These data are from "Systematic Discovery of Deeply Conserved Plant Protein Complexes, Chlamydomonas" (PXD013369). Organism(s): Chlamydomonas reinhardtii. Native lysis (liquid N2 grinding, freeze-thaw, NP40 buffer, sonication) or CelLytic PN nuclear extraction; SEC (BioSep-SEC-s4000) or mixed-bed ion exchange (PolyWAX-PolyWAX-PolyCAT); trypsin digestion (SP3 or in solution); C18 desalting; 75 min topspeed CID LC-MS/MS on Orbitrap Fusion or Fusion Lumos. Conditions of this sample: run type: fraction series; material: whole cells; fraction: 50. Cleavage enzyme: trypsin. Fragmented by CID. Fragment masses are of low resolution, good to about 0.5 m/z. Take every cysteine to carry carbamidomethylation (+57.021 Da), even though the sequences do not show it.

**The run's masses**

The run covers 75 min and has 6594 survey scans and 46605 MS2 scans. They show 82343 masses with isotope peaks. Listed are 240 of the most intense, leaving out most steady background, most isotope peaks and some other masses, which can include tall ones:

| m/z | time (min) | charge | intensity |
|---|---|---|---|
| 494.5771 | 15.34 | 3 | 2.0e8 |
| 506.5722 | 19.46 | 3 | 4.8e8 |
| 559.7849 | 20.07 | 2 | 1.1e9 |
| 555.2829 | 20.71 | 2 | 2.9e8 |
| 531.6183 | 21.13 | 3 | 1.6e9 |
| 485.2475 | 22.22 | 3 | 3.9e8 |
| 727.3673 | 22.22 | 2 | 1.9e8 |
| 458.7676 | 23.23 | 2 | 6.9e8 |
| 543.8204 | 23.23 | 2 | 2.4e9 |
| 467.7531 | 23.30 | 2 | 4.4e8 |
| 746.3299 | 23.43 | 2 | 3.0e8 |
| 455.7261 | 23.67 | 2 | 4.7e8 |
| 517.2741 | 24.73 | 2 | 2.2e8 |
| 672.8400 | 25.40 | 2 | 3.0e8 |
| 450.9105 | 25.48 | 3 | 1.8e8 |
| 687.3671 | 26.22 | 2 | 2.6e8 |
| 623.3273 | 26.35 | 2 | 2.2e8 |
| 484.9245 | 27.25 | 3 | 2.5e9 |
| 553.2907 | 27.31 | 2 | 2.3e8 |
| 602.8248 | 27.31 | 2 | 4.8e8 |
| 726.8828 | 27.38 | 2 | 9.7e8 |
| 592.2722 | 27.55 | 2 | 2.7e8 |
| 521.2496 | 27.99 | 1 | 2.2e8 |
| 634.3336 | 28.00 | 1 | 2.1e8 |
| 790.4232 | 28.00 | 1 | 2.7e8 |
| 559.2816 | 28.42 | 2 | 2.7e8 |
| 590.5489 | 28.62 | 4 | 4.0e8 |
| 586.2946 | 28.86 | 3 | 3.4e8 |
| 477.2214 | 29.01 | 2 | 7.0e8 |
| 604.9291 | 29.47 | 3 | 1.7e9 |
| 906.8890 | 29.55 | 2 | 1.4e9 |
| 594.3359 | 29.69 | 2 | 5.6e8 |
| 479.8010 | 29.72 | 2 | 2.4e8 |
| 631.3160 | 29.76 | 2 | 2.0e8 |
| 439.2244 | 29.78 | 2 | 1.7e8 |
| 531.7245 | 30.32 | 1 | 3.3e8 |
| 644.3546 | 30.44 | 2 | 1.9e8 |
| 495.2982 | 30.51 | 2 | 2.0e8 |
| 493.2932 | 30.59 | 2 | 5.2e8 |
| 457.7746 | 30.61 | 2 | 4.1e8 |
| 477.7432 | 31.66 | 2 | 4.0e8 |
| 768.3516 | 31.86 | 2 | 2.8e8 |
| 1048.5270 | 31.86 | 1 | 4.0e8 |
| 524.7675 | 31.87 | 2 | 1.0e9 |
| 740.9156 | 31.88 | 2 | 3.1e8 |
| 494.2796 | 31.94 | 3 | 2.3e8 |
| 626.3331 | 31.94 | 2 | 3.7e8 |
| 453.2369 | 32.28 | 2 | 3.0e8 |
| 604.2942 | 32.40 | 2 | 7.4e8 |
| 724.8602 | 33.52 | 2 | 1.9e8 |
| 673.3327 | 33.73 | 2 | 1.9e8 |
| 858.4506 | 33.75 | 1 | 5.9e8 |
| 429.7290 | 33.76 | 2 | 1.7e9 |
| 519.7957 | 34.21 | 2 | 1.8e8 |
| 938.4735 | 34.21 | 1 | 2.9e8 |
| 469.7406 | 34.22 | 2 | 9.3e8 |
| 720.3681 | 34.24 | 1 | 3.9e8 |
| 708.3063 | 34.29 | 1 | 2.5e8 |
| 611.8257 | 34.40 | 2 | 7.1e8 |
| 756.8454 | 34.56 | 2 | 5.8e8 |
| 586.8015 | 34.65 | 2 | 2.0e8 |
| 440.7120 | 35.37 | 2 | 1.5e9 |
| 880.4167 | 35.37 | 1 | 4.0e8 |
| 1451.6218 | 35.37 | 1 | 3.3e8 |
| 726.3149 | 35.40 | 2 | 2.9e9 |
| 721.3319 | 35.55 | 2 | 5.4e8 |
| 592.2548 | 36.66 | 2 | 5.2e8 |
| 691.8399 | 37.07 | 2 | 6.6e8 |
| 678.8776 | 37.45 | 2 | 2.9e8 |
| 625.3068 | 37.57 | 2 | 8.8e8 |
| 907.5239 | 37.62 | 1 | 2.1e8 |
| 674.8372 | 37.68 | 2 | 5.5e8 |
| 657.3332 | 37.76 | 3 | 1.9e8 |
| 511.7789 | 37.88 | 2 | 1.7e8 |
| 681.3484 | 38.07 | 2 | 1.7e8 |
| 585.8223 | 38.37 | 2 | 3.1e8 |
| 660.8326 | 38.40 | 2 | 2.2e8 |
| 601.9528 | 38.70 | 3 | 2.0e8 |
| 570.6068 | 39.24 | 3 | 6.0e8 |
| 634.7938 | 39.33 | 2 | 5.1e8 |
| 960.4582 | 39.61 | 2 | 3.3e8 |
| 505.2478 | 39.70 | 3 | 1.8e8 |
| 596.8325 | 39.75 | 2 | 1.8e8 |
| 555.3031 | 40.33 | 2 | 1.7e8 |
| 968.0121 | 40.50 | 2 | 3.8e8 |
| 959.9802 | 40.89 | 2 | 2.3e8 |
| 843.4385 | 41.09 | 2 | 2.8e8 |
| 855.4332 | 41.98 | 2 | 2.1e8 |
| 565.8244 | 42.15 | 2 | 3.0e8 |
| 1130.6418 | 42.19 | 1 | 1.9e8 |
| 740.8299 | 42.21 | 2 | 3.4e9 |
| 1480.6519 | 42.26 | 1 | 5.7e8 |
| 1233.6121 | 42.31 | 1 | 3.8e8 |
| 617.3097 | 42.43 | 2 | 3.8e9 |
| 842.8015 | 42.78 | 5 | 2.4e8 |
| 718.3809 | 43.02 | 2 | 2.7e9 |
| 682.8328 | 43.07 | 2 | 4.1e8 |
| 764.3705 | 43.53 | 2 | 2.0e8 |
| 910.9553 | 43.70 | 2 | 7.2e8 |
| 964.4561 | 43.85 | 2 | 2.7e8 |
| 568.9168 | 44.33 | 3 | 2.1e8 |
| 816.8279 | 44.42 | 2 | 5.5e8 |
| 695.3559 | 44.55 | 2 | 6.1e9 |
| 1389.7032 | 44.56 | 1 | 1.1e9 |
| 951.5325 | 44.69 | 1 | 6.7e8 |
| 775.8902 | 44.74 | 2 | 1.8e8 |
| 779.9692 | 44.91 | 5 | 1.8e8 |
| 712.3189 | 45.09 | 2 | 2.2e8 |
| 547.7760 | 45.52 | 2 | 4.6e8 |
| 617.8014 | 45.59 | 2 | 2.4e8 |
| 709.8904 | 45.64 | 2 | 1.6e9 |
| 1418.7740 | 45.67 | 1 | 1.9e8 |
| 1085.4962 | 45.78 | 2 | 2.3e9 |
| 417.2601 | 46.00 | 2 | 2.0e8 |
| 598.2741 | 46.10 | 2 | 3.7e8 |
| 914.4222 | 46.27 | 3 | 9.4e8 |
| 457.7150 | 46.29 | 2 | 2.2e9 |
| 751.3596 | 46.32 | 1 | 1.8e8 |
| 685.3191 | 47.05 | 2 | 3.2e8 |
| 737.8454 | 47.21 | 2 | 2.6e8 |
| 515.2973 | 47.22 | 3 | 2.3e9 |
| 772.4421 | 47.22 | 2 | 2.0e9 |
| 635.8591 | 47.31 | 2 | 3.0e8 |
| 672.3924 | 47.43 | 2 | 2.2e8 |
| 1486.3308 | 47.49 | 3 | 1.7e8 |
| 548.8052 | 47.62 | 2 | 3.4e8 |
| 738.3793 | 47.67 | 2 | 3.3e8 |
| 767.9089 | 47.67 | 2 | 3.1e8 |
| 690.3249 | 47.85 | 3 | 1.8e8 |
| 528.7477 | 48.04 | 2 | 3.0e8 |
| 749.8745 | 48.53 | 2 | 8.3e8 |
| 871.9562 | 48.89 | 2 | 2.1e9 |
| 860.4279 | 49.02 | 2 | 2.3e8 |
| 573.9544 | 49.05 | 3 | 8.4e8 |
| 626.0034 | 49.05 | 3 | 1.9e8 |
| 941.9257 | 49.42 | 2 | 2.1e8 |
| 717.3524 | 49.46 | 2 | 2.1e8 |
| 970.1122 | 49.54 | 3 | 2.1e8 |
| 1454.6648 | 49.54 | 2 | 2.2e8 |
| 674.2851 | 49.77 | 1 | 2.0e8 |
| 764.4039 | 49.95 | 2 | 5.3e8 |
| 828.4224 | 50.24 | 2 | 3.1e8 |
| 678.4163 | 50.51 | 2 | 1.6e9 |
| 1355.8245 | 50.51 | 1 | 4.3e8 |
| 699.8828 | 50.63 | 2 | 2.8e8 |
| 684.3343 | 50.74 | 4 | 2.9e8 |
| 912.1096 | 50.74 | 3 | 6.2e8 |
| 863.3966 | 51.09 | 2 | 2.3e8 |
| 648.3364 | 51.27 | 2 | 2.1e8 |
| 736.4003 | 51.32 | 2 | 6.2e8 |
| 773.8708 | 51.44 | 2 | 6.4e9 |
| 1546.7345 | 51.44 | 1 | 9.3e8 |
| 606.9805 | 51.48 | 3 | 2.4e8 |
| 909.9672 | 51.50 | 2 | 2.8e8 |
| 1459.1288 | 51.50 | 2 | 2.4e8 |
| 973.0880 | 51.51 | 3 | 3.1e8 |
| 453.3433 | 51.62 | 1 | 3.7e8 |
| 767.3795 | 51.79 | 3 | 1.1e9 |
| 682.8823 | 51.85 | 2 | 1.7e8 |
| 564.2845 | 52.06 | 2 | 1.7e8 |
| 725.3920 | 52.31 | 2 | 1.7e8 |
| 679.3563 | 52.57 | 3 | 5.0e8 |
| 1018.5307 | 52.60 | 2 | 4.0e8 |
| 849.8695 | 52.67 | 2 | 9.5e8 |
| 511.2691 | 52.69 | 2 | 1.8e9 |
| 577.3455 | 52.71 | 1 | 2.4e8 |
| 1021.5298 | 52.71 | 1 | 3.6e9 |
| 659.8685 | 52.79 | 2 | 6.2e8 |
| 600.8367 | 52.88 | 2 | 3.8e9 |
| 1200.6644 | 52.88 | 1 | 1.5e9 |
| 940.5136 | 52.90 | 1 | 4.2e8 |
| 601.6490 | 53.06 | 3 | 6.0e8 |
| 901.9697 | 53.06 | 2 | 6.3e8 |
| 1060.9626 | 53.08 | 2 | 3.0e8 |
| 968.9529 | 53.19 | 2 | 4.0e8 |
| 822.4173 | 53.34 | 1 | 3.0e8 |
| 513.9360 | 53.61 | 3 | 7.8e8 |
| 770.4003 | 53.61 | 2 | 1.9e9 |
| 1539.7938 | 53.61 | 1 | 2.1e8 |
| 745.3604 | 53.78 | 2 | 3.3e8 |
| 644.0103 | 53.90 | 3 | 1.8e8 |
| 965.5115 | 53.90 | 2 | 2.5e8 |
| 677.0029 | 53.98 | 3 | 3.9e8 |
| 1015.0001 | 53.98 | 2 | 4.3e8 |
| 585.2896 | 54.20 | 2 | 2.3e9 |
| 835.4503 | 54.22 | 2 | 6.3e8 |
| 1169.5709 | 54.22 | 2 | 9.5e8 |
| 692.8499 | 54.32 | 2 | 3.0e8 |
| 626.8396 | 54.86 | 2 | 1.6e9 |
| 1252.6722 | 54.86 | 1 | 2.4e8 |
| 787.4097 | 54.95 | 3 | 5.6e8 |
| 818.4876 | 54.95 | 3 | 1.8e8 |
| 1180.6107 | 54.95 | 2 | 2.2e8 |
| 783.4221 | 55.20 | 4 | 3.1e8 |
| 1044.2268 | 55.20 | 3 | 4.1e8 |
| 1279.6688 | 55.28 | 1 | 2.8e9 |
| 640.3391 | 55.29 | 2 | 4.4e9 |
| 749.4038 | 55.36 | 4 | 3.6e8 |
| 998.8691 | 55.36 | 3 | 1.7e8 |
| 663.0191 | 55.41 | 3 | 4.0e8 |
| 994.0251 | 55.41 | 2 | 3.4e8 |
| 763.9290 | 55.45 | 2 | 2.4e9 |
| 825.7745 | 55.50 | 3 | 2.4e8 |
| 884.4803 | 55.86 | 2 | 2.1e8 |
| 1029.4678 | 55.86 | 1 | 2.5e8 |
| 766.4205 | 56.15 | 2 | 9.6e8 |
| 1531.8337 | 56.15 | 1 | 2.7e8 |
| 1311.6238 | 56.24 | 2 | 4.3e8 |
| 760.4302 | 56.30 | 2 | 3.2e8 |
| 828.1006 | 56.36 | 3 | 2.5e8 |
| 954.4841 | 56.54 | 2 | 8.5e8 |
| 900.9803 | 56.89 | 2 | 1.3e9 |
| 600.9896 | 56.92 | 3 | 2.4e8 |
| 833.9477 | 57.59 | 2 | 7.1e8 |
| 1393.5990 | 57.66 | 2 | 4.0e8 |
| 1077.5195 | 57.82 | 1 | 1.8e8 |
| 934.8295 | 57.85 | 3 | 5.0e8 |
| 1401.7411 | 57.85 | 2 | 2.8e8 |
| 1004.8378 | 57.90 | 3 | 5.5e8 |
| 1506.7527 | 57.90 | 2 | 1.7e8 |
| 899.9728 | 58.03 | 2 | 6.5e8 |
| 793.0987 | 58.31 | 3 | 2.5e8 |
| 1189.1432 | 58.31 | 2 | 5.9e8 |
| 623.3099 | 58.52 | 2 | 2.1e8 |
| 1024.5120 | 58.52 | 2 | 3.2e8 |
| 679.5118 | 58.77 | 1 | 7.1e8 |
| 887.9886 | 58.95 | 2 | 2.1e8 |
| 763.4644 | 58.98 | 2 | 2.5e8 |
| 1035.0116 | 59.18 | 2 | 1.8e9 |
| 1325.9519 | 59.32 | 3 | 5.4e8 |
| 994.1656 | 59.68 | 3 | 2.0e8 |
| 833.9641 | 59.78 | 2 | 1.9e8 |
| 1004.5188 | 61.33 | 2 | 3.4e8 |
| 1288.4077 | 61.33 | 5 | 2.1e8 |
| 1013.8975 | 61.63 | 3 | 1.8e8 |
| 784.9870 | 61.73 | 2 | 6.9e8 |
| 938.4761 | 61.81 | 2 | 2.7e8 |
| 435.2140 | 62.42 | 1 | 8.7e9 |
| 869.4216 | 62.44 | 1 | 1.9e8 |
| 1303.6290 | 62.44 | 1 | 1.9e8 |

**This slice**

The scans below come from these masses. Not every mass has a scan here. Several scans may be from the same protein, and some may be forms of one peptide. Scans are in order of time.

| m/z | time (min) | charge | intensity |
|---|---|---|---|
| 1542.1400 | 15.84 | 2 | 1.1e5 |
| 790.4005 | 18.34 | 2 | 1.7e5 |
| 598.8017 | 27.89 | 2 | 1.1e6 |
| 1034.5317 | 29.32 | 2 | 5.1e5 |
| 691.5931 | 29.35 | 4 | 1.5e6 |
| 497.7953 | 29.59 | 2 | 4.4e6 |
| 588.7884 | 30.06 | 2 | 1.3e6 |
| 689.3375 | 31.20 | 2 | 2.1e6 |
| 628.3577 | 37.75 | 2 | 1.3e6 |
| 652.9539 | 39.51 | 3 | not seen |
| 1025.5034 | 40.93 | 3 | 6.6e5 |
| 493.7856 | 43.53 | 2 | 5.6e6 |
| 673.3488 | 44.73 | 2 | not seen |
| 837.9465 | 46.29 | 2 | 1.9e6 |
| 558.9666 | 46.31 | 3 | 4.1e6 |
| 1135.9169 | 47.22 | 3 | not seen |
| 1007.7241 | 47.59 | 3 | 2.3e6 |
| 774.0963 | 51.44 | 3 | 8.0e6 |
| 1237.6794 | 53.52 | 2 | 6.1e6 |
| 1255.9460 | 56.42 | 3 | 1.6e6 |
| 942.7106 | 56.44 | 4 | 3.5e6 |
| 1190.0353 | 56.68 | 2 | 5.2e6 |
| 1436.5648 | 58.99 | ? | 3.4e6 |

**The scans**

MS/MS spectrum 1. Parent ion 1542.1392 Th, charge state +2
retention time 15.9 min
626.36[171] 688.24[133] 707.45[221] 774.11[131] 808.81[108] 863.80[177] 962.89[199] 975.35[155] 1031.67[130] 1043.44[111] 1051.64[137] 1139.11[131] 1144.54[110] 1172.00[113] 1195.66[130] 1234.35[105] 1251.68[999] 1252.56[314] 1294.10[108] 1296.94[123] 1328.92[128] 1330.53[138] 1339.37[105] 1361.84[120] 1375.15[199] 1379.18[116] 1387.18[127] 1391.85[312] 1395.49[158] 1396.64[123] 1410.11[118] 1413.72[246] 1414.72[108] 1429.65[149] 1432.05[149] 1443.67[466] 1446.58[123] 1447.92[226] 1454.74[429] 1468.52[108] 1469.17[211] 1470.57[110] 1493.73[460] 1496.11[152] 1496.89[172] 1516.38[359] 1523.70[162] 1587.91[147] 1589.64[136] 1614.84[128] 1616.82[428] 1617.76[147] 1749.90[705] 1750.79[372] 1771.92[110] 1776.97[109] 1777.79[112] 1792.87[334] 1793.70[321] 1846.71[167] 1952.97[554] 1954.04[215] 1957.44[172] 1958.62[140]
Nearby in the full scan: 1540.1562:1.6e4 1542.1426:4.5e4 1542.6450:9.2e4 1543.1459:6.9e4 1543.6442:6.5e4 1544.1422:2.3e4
Sequence: unknown

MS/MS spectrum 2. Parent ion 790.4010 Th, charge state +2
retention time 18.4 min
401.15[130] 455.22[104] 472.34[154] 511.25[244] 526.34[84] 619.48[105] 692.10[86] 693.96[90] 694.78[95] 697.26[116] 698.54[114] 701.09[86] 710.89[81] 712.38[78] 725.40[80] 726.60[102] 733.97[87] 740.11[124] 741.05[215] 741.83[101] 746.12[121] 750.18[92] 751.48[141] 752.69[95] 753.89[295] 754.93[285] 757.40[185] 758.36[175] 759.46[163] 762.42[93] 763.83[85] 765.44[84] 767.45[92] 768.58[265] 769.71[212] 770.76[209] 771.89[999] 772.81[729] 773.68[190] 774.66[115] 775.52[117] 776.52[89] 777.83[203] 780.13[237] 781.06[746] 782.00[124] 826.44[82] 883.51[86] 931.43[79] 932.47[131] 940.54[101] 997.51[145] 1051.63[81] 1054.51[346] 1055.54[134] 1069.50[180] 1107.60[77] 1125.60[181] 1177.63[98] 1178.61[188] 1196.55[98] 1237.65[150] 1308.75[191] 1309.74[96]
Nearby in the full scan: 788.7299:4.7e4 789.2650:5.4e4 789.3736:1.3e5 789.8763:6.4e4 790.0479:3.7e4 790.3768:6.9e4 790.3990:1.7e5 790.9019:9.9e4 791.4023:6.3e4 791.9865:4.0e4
Sequence: LAGAAAAGGGGGGGGSPAAPR
How sure: 99%
Peaks accounted for: 781.06 [p-H2O^2] | 1054.51 [y14] | 511.25 [y5] | 1308.75 [b19] | 1178.61 [y16-H2O] | 1125.60 [y15] | 1069.50 [b16] | 1237.65 [b18] | 997.51 [y13] | 1055.54 [y14 isotope] | 698.54 [y19^2] | 455.22 [b6] | 940.54 [y12] | 1196.55 [y16] | 1309.74 [b19 isotope] | 733.97 [y20^2] | 883.51 [y11] | 526.34 [b7] | 826.44 [y10] | 712.38 [y8] | 1107.60 [y15-H2O]

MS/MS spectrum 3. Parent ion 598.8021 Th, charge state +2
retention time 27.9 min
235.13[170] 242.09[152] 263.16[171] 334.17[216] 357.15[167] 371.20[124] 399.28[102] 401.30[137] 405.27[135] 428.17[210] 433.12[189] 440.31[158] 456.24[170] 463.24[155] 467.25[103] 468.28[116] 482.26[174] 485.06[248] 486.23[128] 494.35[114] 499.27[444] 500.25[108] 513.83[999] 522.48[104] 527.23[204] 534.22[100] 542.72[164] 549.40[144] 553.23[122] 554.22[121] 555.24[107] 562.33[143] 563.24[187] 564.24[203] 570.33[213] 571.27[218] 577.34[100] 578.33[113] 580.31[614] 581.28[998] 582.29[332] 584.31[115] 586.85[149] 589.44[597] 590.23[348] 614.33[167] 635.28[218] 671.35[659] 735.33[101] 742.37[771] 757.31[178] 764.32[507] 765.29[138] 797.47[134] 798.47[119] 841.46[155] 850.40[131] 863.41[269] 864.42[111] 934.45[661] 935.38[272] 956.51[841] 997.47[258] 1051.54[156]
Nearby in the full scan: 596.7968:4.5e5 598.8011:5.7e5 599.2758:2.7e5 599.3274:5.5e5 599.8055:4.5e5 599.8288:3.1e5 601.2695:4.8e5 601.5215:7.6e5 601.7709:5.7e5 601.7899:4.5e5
Sequence: VYAVEATNMAK
How sure: 99%
Peaks accounted for: 934.45 [y9] | 589.44 [p-H2O^2] | 764.32 [y7] | 935.38 [y9 isotope] | 863.41 [y8] | 635.28 [y6] | 334.17 [b3] | 564.24 [y5] | 433.12 [b4] | 263.16 [b2] | 235.13 [a2] | 463.24 [y4] | 549.40 [y10^2] | 562.33 [b5] | 765.29 [y7 isotope] | 405.27 [a4] | 864.42 [y8 isotope]

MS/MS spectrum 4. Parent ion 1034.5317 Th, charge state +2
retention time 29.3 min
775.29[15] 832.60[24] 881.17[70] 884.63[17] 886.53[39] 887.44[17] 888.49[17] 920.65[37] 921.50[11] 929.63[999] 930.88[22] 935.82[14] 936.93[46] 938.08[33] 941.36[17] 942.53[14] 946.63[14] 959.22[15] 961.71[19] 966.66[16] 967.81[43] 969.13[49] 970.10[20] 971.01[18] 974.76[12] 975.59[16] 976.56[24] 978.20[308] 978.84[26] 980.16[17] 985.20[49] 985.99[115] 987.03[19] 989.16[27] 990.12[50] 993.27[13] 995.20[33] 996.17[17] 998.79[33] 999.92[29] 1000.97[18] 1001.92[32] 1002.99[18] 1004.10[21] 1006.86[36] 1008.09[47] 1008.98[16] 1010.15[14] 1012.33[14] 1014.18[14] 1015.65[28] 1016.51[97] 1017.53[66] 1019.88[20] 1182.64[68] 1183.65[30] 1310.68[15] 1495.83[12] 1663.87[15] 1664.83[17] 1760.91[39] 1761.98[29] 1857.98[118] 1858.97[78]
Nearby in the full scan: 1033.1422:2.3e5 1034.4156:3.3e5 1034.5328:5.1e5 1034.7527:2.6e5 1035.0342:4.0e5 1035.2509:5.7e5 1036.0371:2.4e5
Sequence: LPPPPAGQQPGSGPSGPGGAVSR
How sure: 90%
Peaks accounted for: 929.63 [y21^2] | 978.20 [y22^2] | 1857.98 [y21] | 1858.97 [y21 isotope] | 881.17 [y20^2] | 1182.64 [y14] | 886.53 [b9] | 1760.91 [y20] | 1183.65 [y14 isotope] | 1761.98 [y20 isotope] | 832.60 [y19^2] | 887.44 [b9 isotope]

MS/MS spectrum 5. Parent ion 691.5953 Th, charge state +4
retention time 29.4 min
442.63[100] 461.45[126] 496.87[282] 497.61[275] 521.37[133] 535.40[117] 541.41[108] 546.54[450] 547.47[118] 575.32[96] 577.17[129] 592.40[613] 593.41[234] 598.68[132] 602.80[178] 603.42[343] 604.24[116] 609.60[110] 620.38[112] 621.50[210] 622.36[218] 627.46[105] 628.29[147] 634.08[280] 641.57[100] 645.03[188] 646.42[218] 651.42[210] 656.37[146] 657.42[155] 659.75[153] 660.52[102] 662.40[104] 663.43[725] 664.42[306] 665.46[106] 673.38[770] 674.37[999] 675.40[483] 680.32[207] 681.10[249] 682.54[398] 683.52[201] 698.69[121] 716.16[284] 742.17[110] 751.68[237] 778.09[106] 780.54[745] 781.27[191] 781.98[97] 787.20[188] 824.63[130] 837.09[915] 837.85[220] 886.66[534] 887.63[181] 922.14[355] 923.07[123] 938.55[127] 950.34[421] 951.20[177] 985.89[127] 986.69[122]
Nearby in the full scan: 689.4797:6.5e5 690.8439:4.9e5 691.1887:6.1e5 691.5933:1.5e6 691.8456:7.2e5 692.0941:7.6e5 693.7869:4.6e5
Sequence: VRPSPQQQAVLYDEAAAGGSHGNSPAR
How sure: 90%
Peaks accounted for: 837.09 [y17^2] | 780.54 [y16^2] | 886.66 [y18^2] | 546.54 [b10^2] | 922.14 [y19^2] | 985.89 [y20^2] | 742.17 [b13^2] | 641.57 [y14^2]

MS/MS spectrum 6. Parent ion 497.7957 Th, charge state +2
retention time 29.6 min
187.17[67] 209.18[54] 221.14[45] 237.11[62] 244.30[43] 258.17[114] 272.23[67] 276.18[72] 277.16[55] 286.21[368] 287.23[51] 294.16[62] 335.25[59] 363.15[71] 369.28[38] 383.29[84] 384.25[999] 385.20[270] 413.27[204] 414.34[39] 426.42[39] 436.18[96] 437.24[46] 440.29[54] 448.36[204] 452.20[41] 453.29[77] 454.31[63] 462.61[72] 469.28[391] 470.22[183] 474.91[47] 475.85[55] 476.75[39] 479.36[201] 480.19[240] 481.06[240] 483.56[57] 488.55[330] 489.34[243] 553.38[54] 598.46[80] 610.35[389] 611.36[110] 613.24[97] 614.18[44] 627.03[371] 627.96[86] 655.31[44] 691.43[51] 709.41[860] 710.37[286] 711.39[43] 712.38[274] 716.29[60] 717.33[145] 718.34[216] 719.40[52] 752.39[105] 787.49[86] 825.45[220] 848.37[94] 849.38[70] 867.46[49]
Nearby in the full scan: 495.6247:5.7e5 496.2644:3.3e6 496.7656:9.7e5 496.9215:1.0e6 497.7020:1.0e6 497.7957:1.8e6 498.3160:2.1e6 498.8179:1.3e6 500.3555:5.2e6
Sequence: VWVGGLVHK
How sure: 99%
Peaks accounted for: 709.41 [y7] | 610.35 [y6] | 286.21 [b2] | 488.55 [p-H2O^2] | 710.37 [y7 isotope] | 448.36 [y8^2] | 479.36 [y4-NH3] | 258.17 [a2] | 611.36 [y6 isotope] | 848.37 [b8] | 383.29 [y3] | 553.38 [y5]

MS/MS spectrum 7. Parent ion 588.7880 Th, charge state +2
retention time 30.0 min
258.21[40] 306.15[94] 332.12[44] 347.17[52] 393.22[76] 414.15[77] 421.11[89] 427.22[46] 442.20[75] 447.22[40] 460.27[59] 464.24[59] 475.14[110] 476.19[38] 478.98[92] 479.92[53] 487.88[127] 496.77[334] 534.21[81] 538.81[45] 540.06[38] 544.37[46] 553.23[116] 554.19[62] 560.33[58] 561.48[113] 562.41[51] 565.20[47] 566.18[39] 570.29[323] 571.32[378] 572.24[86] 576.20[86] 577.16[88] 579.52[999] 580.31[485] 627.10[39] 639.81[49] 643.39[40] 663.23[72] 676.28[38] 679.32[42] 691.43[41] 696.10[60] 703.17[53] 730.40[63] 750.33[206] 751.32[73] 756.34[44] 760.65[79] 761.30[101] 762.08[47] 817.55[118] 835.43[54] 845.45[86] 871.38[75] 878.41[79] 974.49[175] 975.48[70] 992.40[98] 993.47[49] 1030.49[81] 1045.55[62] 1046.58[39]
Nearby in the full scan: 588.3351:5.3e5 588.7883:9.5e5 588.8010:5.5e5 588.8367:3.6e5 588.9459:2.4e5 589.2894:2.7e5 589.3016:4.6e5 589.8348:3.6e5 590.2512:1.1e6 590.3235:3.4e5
Sequence: ALNQSELDMR
How sure: 99%
Peaks accounted for: 579.52 [p-H2O^2] | 496.77 [y8^2] | 750.33 [y6] | 974.49 [y8-H2O or a9] | 487.88 [y8-H2O^2] | 553.23 [y9^2] | 992.40 [y8] | 306.15 [y2] | 421.11 [y3] | 534.21 [y4] | 878.41 [y7] | 871.38 [b8] | 751.32 [y6 isotope] | 663.23 [y5] | 993.47 [y8 isotope] | 427.22 [b4] | 756.34 [b7] | 332.12 [y5^2] | 643.39 [b6]

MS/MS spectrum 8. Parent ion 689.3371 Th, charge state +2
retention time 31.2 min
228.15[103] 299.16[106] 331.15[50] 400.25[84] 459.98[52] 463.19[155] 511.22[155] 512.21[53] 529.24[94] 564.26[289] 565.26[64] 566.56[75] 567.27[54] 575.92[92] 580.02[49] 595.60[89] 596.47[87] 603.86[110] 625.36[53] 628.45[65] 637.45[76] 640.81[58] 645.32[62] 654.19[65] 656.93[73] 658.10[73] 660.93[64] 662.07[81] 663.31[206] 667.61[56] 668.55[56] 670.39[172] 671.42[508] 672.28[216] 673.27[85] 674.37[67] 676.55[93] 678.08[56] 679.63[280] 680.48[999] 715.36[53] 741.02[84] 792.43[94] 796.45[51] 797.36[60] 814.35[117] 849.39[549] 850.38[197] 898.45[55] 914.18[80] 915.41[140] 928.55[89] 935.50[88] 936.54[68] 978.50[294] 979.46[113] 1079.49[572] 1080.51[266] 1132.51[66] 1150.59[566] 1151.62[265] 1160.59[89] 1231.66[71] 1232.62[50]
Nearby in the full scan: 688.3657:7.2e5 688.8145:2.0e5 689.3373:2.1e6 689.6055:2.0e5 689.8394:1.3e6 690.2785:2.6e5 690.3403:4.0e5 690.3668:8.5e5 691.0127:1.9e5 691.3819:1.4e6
Sequence: NLATEGEVTNMAK
How sure: 99%
Peaks accounted for: 680.48 [p-H2O^2] | 1079.49 [y10] | 1150.59 [y11] | 849.39 [y8] | 978.50 [y9] | 564.26 [y5] | 1080.51 [y10 isotope] | 1151.62 [y11 isotope] | 663.31 [y6] | 850.38 [y8 isotope] | 511.22 [b5-H2O] | 463.19 [y4] | 915.41 [b9] | 814.35 [b8] | 979.46 [y9 isotope] | 299.16 [b3] | 228.15 [b2] | 529.24 [b5] | 792.43 [y7] | 575.92 [y11^2] | 1160.59 [b11] | 400.25 [b4] | 1231.66 [b12] | 565.26 [y5 isotope] | 645.32 [y6-H2O] | 797.36 [b8-NH3] | 898.45 [b9-NH3] | 715.36 [b7] | 796.45 [b8-H2O] | 1232.62 [b12 isotope] | 331.15 [y3-H2O]

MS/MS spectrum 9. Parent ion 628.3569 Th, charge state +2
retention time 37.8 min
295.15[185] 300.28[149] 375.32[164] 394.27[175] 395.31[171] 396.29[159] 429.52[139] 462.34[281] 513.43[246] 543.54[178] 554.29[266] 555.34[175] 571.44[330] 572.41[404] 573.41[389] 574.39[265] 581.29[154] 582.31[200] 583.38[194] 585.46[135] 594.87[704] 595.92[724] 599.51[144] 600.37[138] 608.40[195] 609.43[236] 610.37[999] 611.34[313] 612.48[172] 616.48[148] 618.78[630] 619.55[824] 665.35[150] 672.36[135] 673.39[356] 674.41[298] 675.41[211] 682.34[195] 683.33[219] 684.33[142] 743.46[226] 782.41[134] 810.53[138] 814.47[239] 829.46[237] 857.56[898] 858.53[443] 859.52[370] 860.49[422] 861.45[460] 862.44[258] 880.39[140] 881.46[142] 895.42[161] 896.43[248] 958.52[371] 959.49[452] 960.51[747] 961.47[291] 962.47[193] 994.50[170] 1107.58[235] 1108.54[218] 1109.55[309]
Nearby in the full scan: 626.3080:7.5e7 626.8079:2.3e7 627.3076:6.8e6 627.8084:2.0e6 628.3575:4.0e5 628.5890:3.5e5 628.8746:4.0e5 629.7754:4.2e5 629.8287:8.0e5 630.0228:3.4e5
Sequence: unidentified

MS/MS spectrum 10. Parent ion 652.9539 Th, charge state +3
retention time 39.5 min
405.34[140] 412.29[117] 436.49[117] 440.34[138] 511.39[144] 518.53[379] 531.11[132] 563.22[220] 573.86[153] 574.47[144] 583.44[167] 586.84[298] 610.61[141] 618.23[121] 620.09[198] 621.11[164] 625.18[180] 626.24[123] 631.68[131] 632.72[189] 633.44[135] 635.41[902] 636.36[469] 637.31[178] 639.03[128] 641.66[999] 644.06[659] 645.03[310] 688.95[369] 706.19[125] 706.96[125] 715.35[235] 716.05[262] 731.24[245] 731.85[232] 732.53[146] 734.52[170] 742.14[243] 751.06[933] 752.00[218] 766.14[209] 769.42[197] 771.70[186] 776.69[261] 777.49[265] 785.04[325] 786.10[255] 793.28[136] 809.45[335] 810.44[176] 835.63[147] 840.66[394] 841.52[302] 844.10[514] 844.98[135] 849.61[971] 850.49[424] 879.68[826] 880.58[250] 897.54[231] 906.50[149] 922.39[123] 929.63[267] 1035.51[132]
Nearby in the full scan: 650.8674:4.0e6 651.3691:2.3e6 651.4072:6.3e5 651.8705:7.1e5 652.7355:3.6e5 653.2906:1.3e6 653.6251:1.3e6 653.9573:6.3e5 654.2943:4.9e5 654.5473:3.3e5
Sequence: VCETGMDEPEPEIHWK
How sure: 99%
Peaks accounted for: 849.61 [y14^2] | 518.53 [y8^2] | 809.45 [y6] | 785.04 [y13^2] | 929.63 [y15^2] | 810.44 [y6 isotope] | 734.52 [y12^2] | 583.44 [y4] | 793.28 [b7] | 1035.51 [y8] | 922.39 [b8]

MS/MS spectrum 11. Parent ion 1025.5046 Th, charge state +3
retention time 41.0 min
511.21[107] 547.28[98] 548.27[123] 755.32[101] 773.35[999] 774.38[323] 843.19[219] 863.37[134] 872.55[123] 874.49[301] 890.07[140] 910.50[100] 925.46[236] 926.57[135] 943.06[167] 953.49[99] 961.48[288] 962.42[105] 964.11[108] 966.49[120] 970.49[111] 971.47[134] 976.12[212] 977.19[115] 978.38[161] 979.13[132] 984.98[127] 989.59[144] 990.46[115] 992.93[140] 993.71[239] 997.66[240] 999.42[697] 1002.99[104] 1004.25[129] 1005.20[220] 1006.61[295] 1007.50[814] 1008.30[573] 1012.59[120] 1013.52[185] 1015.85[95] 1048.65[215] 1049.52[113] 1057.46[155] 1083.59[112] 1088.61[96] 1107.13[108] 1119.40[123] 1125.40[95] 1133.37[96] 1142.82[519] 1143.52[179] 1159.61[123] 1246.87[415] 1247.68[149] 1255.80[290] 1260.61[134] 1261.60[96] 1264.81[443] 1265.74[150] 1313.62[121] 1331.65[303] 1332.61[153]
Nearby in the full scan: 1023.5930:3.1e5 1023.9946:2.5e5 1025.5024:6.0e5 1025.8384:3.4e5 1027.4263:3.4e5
Sequence: ASTSSIPTSAGGAATAPSGVAAAAASSTPGASANTR
How sure: 90%
Peaks accounted for: 773.35 [y8] | 999.42 [b12-H2O] | 1142.82 [b28-H2O^2] | 1264.81 [y30^2] | 774.38 [y8 isotope] | 1331.65 [b16] | 874.49 [y9] | 961.48 [y10] | 1005.20 [b25-H2O^2] | 1048.65 [y11 or b26-H2O^2] | 943.06 [b23^2] | 1332.61 [y15] | 1260.61 [b15] | 548.27 [y5] | 1119.40 [y12] | 872.55 [y20^2] | 1159.61 [b14] | 1313.62 [b16-H2O] | 962.42 [y10 isotope] | 547.28 [b6] | 1088.61 [b13] | 1261.60 [y14]

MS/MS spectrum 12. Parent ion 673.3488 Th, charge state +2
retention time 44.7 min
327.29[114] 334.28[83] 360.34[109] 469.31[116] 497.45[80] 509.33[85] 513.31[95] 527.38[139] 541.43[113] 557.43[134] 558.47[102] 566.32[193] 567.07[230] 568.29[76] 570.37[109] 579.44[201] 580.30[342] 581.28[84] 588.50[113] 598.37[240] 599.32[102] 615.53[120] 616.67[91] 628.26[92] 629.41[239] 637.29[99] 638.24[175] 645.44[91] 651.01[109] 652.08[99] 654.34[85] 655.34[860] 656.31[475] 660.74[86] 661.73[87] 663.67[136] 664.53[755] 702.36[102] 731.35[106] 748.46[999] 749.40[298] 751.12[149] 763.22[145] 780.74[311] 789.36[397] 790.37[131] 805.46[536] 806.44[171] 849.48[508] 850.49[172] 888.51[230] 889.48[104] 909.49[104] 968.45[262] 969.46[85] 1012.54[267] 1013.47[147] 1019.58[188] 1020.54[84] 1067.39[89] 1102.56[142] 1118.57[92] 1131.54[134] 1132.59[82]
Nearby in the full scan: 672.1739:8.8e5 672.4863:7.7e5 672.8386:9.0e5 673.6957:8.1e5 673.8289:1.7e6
Sequence: LNVMVSSGWGAPK
How sure: 99%
Peaks accounted for: 664.53 [p-H2O^2] | 789.36 [y8] | 598.37 [y6-NH3] | 888.51 [y9] | 1019.58 [y10] | 1102.56 [b11] | 557.43 [b5] | 790.37 [y8 isotope] | 615.53 [y6] | 327.29 [b3] | 731.35 [b7] | 889.48 [y9 isotope] | 702.36 [y7] | 599.32 [y6-NH3 isotope] | 1118.57 [y11] | 1020.54 [y10 isotope]

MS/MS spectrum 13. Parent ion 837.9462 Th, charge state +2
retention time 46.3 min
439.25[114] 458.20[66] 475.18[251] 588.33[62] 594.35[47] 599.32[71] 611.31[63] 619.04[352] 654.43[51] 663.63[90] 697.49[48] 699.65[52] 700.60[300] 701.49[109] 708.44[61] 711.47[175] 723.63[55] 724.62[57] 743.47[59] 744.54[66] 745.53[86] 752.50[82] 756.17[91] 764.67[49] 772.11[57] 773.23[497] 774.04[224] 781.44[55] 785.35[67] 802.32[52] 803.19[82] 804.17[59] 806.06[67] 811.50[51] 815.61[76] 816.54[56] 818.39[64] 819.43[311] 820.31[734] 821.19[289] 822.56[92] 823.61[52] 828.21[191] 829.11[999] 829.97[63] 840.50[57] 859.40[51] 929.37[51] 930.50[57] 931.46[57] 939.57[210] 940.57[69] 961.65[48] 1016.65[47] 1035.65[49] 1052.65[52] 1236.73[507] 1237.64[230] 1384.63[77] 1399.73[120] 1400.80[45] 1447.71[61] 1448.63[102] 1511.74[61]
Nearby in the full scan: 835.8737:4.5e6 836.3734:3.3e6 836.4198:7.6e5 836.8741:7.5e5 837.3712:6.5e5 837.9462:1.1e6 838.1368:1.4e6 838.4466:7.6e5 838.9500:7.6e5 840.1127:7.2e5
Sequence: QFYPSLVEGGSHLLK
How sure: 99%
Peaks accounted for: 829.11 [p-H2O^2] | 1236.73 [y12] | 619.04 [y12^2] | 700.60 [y13^2] | 1237.64 [y12 isotope] | 939.57 [y9] | 711.47 [y7] | 1399.73 [y13] | 439.25 [b3] | 822.56 [y8-H2O] | 940.57 [y9 isotope] | 818.39 [b7-NH3] | 708.44 [a6] | 1511.74 [b14-NH3] | 840.50 [y8] | 823.61 [y8-H2O isotope] | 1052.65 [y10] | 654.43 [y6] | 1035.65 [y10-NH3] | 1400.80 [y13 isotope]

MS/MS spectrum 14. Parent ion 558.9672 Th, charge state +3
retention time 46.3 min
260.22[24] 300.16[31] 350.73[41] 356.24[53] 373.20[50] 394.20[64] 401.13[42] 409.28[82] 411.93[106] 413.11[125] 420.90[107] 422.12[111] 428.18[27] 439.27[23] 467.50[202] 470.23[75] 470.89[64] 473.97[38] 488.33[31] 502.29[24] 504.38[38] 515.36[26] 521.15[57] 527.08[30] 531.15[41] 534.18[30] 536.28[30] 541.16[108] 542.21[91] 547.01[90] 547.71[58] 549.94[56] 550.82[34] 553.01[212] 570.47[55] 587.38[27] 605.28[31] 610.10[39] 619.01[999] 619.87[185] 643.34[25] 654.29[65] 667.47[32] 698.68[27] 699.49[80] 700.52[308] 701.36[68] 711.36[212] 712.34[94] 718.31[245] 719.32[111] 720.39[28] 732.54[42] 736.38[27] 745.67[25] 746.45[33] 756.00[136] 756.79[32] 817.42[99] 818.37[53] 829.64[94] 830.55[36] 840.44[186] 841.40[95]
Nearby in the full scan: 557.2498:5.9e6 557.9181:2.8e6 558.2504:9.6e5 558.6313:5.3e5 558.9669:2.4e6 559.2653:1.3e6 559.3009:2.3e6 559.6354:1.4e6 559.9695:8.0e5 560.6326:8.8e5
Same neutral mass as scan 13, in a different charge state and at about the same time. Shared peaks include scan 13's b3, y6, y7, y8, y12^2 and y13^2.
Sequence: QFYPSLVEGGSHLLK
How sure: 99%
Peaks accounted for: 619.01 [y12^2] | 700.52 [y13^2] | 718.31 [b6-H2O] | 711.36 [y7] | 553.01 [p-H2O^3] | 467.50 [y13^3] | 840.44 [y8] | 756.00 [b14-H2O^2] | 413.11 [y12^3] | 422.12 [b3-NH3] | 719.32 [b6-H2O isotope] | 420.90 [y8^2] | 411.93 [y8-H2O^2] | 817.42 [b7-H2O] | 841.40 [y8 isotope] | 712.34 [y7 isotope] | 409.28 [b7-H2O^2] | 654.29 [y6] | 570.47 [y11^2] | 818.37 [b7-H2O isotope] | 373.20 [y3] | 605.28 [b5-H2O] | 536.28 [b4] | 736.38 [b6] | 260.22 [y2] | 439.27 [b3]

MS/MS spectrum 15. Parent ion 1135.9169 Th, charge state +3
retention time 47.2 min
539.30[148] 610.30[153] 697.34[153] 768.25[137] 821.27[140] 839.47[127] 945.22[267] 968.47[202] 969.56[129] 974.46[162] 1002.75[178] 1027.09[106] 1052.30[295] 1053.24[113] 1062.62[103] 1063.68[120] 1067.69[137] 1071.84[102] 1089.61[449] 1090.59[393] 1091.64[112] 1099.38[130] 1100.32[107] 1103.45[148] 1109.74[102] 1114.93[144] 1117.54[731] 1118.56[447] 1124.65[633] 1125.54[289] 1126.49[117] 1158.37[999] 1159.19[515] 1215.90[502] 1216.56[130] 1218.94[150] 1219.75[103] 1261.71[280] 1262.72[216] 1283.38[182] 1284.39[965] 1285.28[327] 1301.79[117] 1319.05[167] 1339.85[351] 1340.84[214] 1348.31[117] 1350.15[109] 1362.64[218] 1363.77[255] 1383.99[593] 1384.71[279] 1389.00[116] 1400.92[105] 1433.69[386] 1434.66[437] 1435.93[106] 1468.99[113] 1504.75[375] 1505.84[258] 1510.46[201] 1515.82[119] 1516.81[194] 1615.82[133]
Sequence: VLLAAAVAQHDPDVDN[Deamidated]GAAAAATHGVEAASGPAPLR via the M+1 peak
How sure: 75%
Close rivals: VLLAAAVAQHDPDVDNGAAAAATHGVEAASGPAPLR via the M+2 peak, 15%
The 1 Da shift has two readings: isotope or deamidation.
Peaks accounted for under the best match: 1158.37 [y25^2] | 1284.39 [y27^2] | 1124.65 [y12] | 1383.99 [y29^2] | 1215.90 [y26^2] | 1089.61 [b11] | 1090.59 [b11 isotope] | 1433.69 [y15] | 1504.75 [y16] | 1125.54 [y12 isotope] | 1261.71 [y13] | 1505.84 [y16 isotope] | 1362.64 [y14] | 1262.72 [y13 isotope] | 968.47 [y10] | 1319.05 [b28^2] | 697.34 [y7] | 610.30 [y6] | 539.30 [b6] | 1067.69 [y11] | 1615.82 [b35^2] | 969.56 [y10 isotope] | 839.47 [y9] | 1063.68 [b23-H2O^2] | 1515.82 [b15] | 1301.79 [b13]

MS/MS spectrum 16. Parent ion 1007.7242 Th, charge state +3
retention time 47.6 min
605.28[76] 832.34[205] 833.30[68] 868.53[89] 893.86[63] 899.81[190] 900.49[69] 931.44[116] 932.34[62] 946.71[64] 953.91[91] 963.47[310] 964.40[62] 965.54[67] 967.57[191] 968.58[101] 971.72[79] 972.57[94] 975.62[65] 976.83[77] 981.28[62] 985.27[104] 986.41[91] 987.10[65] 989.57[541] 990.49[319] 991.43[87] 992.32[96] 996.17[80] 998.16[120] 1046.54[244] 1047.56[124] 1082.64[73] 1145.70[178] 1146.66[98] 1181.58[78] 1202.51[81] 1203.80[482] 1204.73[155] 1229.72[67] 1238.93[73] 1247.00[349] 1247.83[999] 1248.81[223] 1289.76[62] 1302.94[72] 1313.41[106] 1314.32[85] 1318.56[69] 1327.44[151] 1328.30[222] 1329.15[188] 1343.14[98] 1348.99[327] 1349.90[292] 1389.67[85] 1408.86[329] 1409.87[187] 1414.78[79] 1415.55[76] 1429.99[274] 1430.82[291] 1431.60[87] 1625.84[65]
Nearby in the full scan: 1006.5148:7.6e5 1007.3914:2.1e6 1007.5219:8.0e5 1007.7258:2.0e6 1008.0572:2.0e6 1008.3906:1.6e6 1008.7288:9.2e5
Sequence: no confident match

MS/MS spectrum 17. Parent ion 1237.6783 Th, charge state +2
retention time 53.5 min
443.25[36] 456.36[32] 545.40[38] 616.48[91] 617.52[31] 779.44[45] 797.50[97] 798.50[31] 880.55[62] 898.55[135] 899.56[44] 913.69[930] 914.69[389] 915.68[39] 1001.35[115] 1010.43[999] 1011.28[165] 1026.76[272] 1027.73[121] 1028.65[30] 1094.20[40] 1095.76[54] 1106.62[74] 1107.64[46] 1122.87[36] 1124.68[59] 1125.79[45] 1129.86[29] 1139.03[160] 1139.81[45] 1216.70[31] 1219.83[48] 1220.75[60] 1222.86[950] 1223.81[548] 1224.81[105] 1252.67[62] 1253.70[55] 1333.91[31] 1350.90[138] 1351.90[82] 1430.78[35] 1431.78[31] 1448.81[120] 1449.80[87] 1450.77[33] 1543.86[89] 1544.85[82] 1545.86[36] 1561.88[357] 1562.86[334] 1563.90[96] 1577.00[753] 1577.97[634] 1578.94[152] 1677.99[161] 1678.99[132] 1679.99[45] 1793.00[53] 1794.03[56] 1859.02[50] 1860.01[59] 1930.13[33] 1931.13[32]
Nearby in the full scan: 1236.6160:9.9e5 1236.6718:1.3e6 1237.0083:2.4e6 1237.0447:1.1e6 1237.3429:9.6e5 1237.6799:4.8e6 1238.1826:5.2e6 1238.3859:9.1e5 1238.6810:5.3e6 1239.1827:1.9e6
Sequence: VVSGLPEDTPEQPVLPTVAGVTLR
How sure: 99%
Peaks accounted for: 1010.43 [y19^2] | 1222.86 [y12] | 913.69 [y9] | 1577.00 [y15] | 1577.97 [y15 isotope] | 1223.81 [y12 isotope] | 914.69 [y9 isotope] | 1561.88 [b15] | 1562.86 [b15 isotope] | 1026.76 [y10] | 1677.99 [y16] | 1139.03 [y22^2] | 1350.90 [y13] | 898.55 [b9] | 1678.99 [y16 isotope] | 1027.73 [y10 isotope] | 1448.81 [b14] | 1001.35 [y19-H2O^2] | 797.50 [b8] | 616.48 [y6] | 1543.86 [b15-H2O] | 1449.80 [b14 isotope] | 1351.90 [y13 isotope] | 1106.62 [b11-H2O] | 880.55 [b9-H2O] | 1252.67 [b12] | 1124.68 [b11] | 1860.01 [b18 isotope] | 1794.03 [y17 isotope] | 1253.70 [b12 isotope] | 1793.00 [y17] | 1859.02 [b18] | 1107.64 [b11-H2O isotope] | 779.44 [b8-H2O] | 1125.79 [y11] | 899.56 [b9 isotope] | 545.40 [y5] | 1430.78 [b14-H2O] | 1930.13 [b19] | 456.36 [b5] | 1931.13 [b19 isotope] | 1333.91 [y13-NH3] | 617.52 [y6 isotope] | 1129.86 [y22-H2O^2]

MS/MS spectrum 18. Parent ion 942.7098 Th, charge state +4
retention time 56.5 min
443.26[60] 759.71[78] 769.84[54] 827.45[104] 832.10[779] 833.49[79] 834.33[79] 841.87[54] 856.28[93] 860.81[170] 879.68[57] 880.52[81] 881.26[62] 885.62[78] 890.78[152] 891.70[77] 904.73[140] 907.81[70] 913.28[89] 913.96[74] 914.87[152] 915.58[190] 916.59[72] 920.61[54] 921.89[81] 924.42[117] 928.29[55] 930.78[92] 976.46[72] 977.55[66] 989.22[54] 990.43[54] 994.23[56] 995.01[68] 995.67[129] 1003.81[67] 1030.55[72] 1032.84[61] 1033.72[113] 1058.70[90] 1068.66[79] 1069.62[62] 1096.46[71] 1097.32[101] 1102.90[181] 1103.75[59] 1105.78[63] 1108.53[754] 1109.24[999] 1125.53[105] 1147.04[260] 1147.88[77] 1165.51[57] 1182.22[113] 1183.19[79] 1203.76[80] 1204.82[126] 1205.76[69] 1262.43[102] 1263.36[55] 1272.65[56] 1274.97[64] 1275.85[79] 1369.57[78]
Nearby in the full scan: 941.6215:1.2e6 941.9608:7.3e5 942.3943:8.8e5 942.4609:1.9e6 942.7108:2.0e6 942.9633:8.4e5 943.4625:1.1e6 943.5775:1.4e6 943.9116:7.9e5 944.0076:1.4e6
Sequence: IDVDPENGGMTLDTDWIIDFGKEPEGPVLAHEVR via the M+3 peak
How sure: 75%
Close rivals: IDVDPEN[Deamidated]GGMTLDTDWIIDFGKEPEGPVLAHEVR via the M+2 peak, 10%
The 1 Da shift has two readings: isotope or deamidation.
Peaks accounted for under the best match: 1108.53 [y30^3] | 890.78 [y16^2] | 1204.82 [y21^2] | 1262.43 [y22^2] | 913.28 [y24^3] | 880.52 [b16^2 or b9-NH3] | 1203.76 [y11] | 1003.81 [y18^2] | 443.26 [b4] | 920.61 [y8]

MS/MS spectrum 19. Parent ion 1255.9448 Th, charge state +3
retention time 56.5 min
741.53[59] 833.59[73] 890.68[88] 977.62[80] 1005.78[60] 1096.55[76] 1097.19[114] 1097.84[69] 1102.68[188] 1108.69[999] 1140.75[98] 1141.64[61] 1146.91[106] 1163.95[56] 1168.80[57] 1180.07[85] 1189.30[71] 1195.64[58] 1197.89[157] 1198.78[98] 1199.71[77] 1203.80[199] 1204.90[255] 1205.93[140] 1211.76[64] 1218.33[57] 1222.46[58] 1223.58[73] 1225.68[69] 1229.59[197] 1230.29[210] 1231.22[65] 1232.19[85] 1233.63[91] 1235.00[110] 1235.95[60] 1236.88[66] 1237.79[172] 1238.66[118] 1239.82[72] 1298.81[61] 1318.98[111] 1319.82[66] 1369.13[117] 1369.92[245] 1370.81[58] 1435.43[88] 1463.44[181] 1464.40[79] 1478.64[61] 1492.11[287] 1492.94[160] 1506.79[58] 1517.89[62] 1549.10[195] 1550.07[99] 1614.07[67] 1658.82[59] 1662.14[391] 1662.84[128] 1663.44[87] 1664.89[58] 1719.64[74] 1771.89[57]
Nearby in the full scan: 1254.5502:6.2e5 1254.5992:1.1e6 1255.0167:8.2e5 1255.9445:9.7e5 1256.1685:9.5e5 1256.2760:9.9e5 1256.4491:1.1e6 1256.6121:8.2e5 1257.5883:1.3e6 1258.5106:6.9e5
Sequence: IDVDPENGGMTLDTDWIIDFGKEPEGPVLAHEVR via the M+1 peak
How sure: 65%
Close rivals: IDVDPEN[Deamidated]GGMTLDTDWIIDFGKEPEGPVLAHEVR, 20%
The 1 Da shift has two readings: isotope or deamidation.
Peaks accounted for under the best match: 1108.69 [y30^3] | 1662.14 [y30^2] | 1492.11 [y27^2] | 1204.90 [y21^2] | 1203.80 [y11] | 1549.10 [y28^2] | 1463.44 [y26^2] | 1197.89 [b33^3] | 1369.13 [y24^2] | 1318.98 [y23^2] | 1146.91 [y31^3] | 890.68 [y16^2] | 977.62 [y9] | 1096.55 [y19^2] | 1719.64 [y31^2] | 1517.89 [y14] | 1664.89 [y15] | 1195.64 [y21-H2O^2]

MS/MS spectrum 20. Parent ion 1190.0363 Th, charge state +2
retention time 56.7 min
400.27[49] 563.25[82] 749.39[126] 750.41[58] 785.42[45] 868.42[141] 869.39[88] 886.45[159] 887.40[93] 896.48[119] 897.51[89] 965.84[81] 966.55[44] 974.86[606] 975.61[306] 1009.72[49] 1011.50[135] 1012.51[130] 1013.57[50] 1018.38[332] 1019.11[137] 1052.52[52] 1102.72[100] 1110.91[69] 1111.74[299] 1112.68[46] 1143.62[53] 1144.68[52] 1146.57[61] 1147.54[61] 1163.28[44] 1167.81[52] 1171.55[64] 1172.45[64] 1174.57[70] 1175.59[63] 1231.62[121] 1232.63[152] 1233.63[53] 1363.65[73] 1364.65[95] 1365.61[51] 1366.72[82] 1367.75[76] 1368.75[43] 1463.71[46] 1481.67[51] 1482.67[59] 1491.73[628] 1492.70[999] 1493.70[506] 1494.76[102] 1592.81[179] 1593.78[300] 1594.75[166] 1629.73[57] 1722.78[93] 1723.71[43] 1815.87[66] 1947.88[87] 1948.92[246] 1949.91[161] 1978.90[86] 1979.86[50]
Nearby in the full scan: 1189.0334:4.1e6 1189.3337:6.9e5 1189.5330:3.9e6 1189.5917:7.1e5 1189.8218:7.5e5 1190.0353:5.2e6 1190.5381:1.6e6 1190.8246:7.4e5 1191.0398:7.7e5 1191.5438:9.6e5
Sequence: GVWSPEETPYGYDFWYQPR via the M+2 peak
How sure: 99%
Peaks accounted for: 1491.73 [y11] | 974.86 [y15^2] | 1018.38 [y16^2] | 1592.81 [y12] | 886.45 [b8] | 868.42 [b8-H2O] | 1011.50 [y7] | 749.39 [y5] | 1231.62 [y9] | 896.48 [y6] | 887.40 [b8 isotope] | 869.39 [b8-H2O isotope] | 1947.88 [y15] | 1366.72 [b12] | 563.25 [y4] | 1367.75 [b12 isotope] | 1174.57 [y8] | 1146.57 [b10] | 750.41 [y5 isotope] | 1481.67 [b13] | 400.27 [y3] | 1463.71 [b13-H2O] | 785.42 [b7]

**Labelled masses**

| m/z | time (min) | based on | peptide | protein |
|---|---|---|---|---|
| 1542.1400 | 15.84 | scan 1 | no label | - |
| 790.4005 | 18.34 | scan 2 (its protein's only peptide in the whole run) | LAGAAAAGGGGGGGGSPAAPR | Uncharacterized protein (A0A2K3DB43) (rests on one peptide) |
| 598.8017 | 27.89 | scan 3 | VYAVEATNMAK | Protein arginine N-methyltransferase domain-containing protein (A8JGX5) |
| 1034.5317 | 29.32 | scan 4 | LPPPPAGQQPGSGPSGPGGAVSR | Uncharacterized protein (A0A2K3D3E8) |
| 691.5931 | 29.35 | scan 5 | VRPSPQQQAVLYDEAAAGGSHGNSPAR | Uncharacterized protein (A0A2K3D3E8) |
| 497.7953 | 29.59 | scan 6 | VWVGGLVHK | Uncharacterized protein (A8IFC8) |
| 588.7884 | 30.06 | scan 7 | ALNQSELDMR | Uncharacterized protein (A0A2K3CXT7) |
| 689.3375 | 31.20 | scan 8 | NLATEGEVTNMAK | Uncharacterized protein (A0A2K3CXT7) |
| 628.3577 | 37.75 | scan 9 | no label | - |
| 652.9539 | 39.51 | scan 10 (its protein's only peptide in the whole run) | VCETGMDEPEPEIHWK | Thioredoxin domain-containing protein (A0A2K3CY77) (rests on one peptide) |
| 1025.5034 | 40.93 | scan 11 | ASTSSIPTSAGGAATAPSGVAAAAASSTPGASANTR | Uncharacterized protein (A0A2K3CXT7) |
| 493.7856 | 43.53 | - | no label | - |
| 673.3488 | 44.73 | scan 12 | LNVMVSSGWGAPK | Uncharacterized protein (A8IFC8) |
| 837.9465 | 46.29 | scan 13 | QFYPSLVEGGSHLLK | Uncharacterized protein (A8IFC8) |
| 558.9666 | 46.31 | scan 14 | QFYPSLVEGGSHLLK | Uncharacterized protein (A8IFC8) |
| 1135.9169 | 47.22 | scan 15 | VLLAAAVAQHDPDVDN[Deamidated]GAAAAATHGVEAASGPAPLR via the M+1 peak (uncertain) | Uncharacterized protein (A0A2K3D3E8) |
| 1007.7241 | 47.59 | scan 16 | no label | - |
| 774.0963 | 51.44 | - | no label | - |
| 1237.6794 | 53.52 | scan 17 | VVSGLPEDTPEQPVLPTVAGVTLR | Uncharacterized protein (A8IFC8) |
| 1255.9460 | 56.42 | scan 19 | IDVDPENGGMTLDTDWIIDFGKEPEGPVLAHEVR via the M+1 peak (uncertain) | Uncharacterized protein (A8IFC8) |
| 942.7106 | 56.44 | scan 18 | IDVDPENGGMTLDTDWIIDFGKEPEGPVLAHEVR via the M+3 peak (uncertain) | Uncharacterized protein (A8IFC8) |
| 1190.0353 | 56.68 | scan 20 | GVWSPEETPYGYDFWYQPR via the M+2 peak | Uncharacterized protein (A8IFC8) |
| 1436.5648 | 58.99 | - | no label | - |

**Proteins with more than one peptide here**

- Scans 4, 5 and 15: 3 peptides of Uncharacterized protein (CHLRE_12g498150v5, A0A2K3D3E8). These scans cover residues 332-354, 558-584 and 1596-1631 of its 2075 residues.
- Scans 6, 12, 13, 14, 17, 18, 19 and 20: 6 peptides of Uncharacterized protein (CHLRE_03g166050v5, A8IFC8). These scans cover residues 177-208, 352-360, 366-389 and 417-465 of its 477 residues.
- Scans 7, 8 and 11: 3 peptides of Uncharacterized protein (CHLRE_14g618150v5, A0A2K3CXT7). These scans cover residues 63-72, 78-90 and 489-524 of its 835 residues.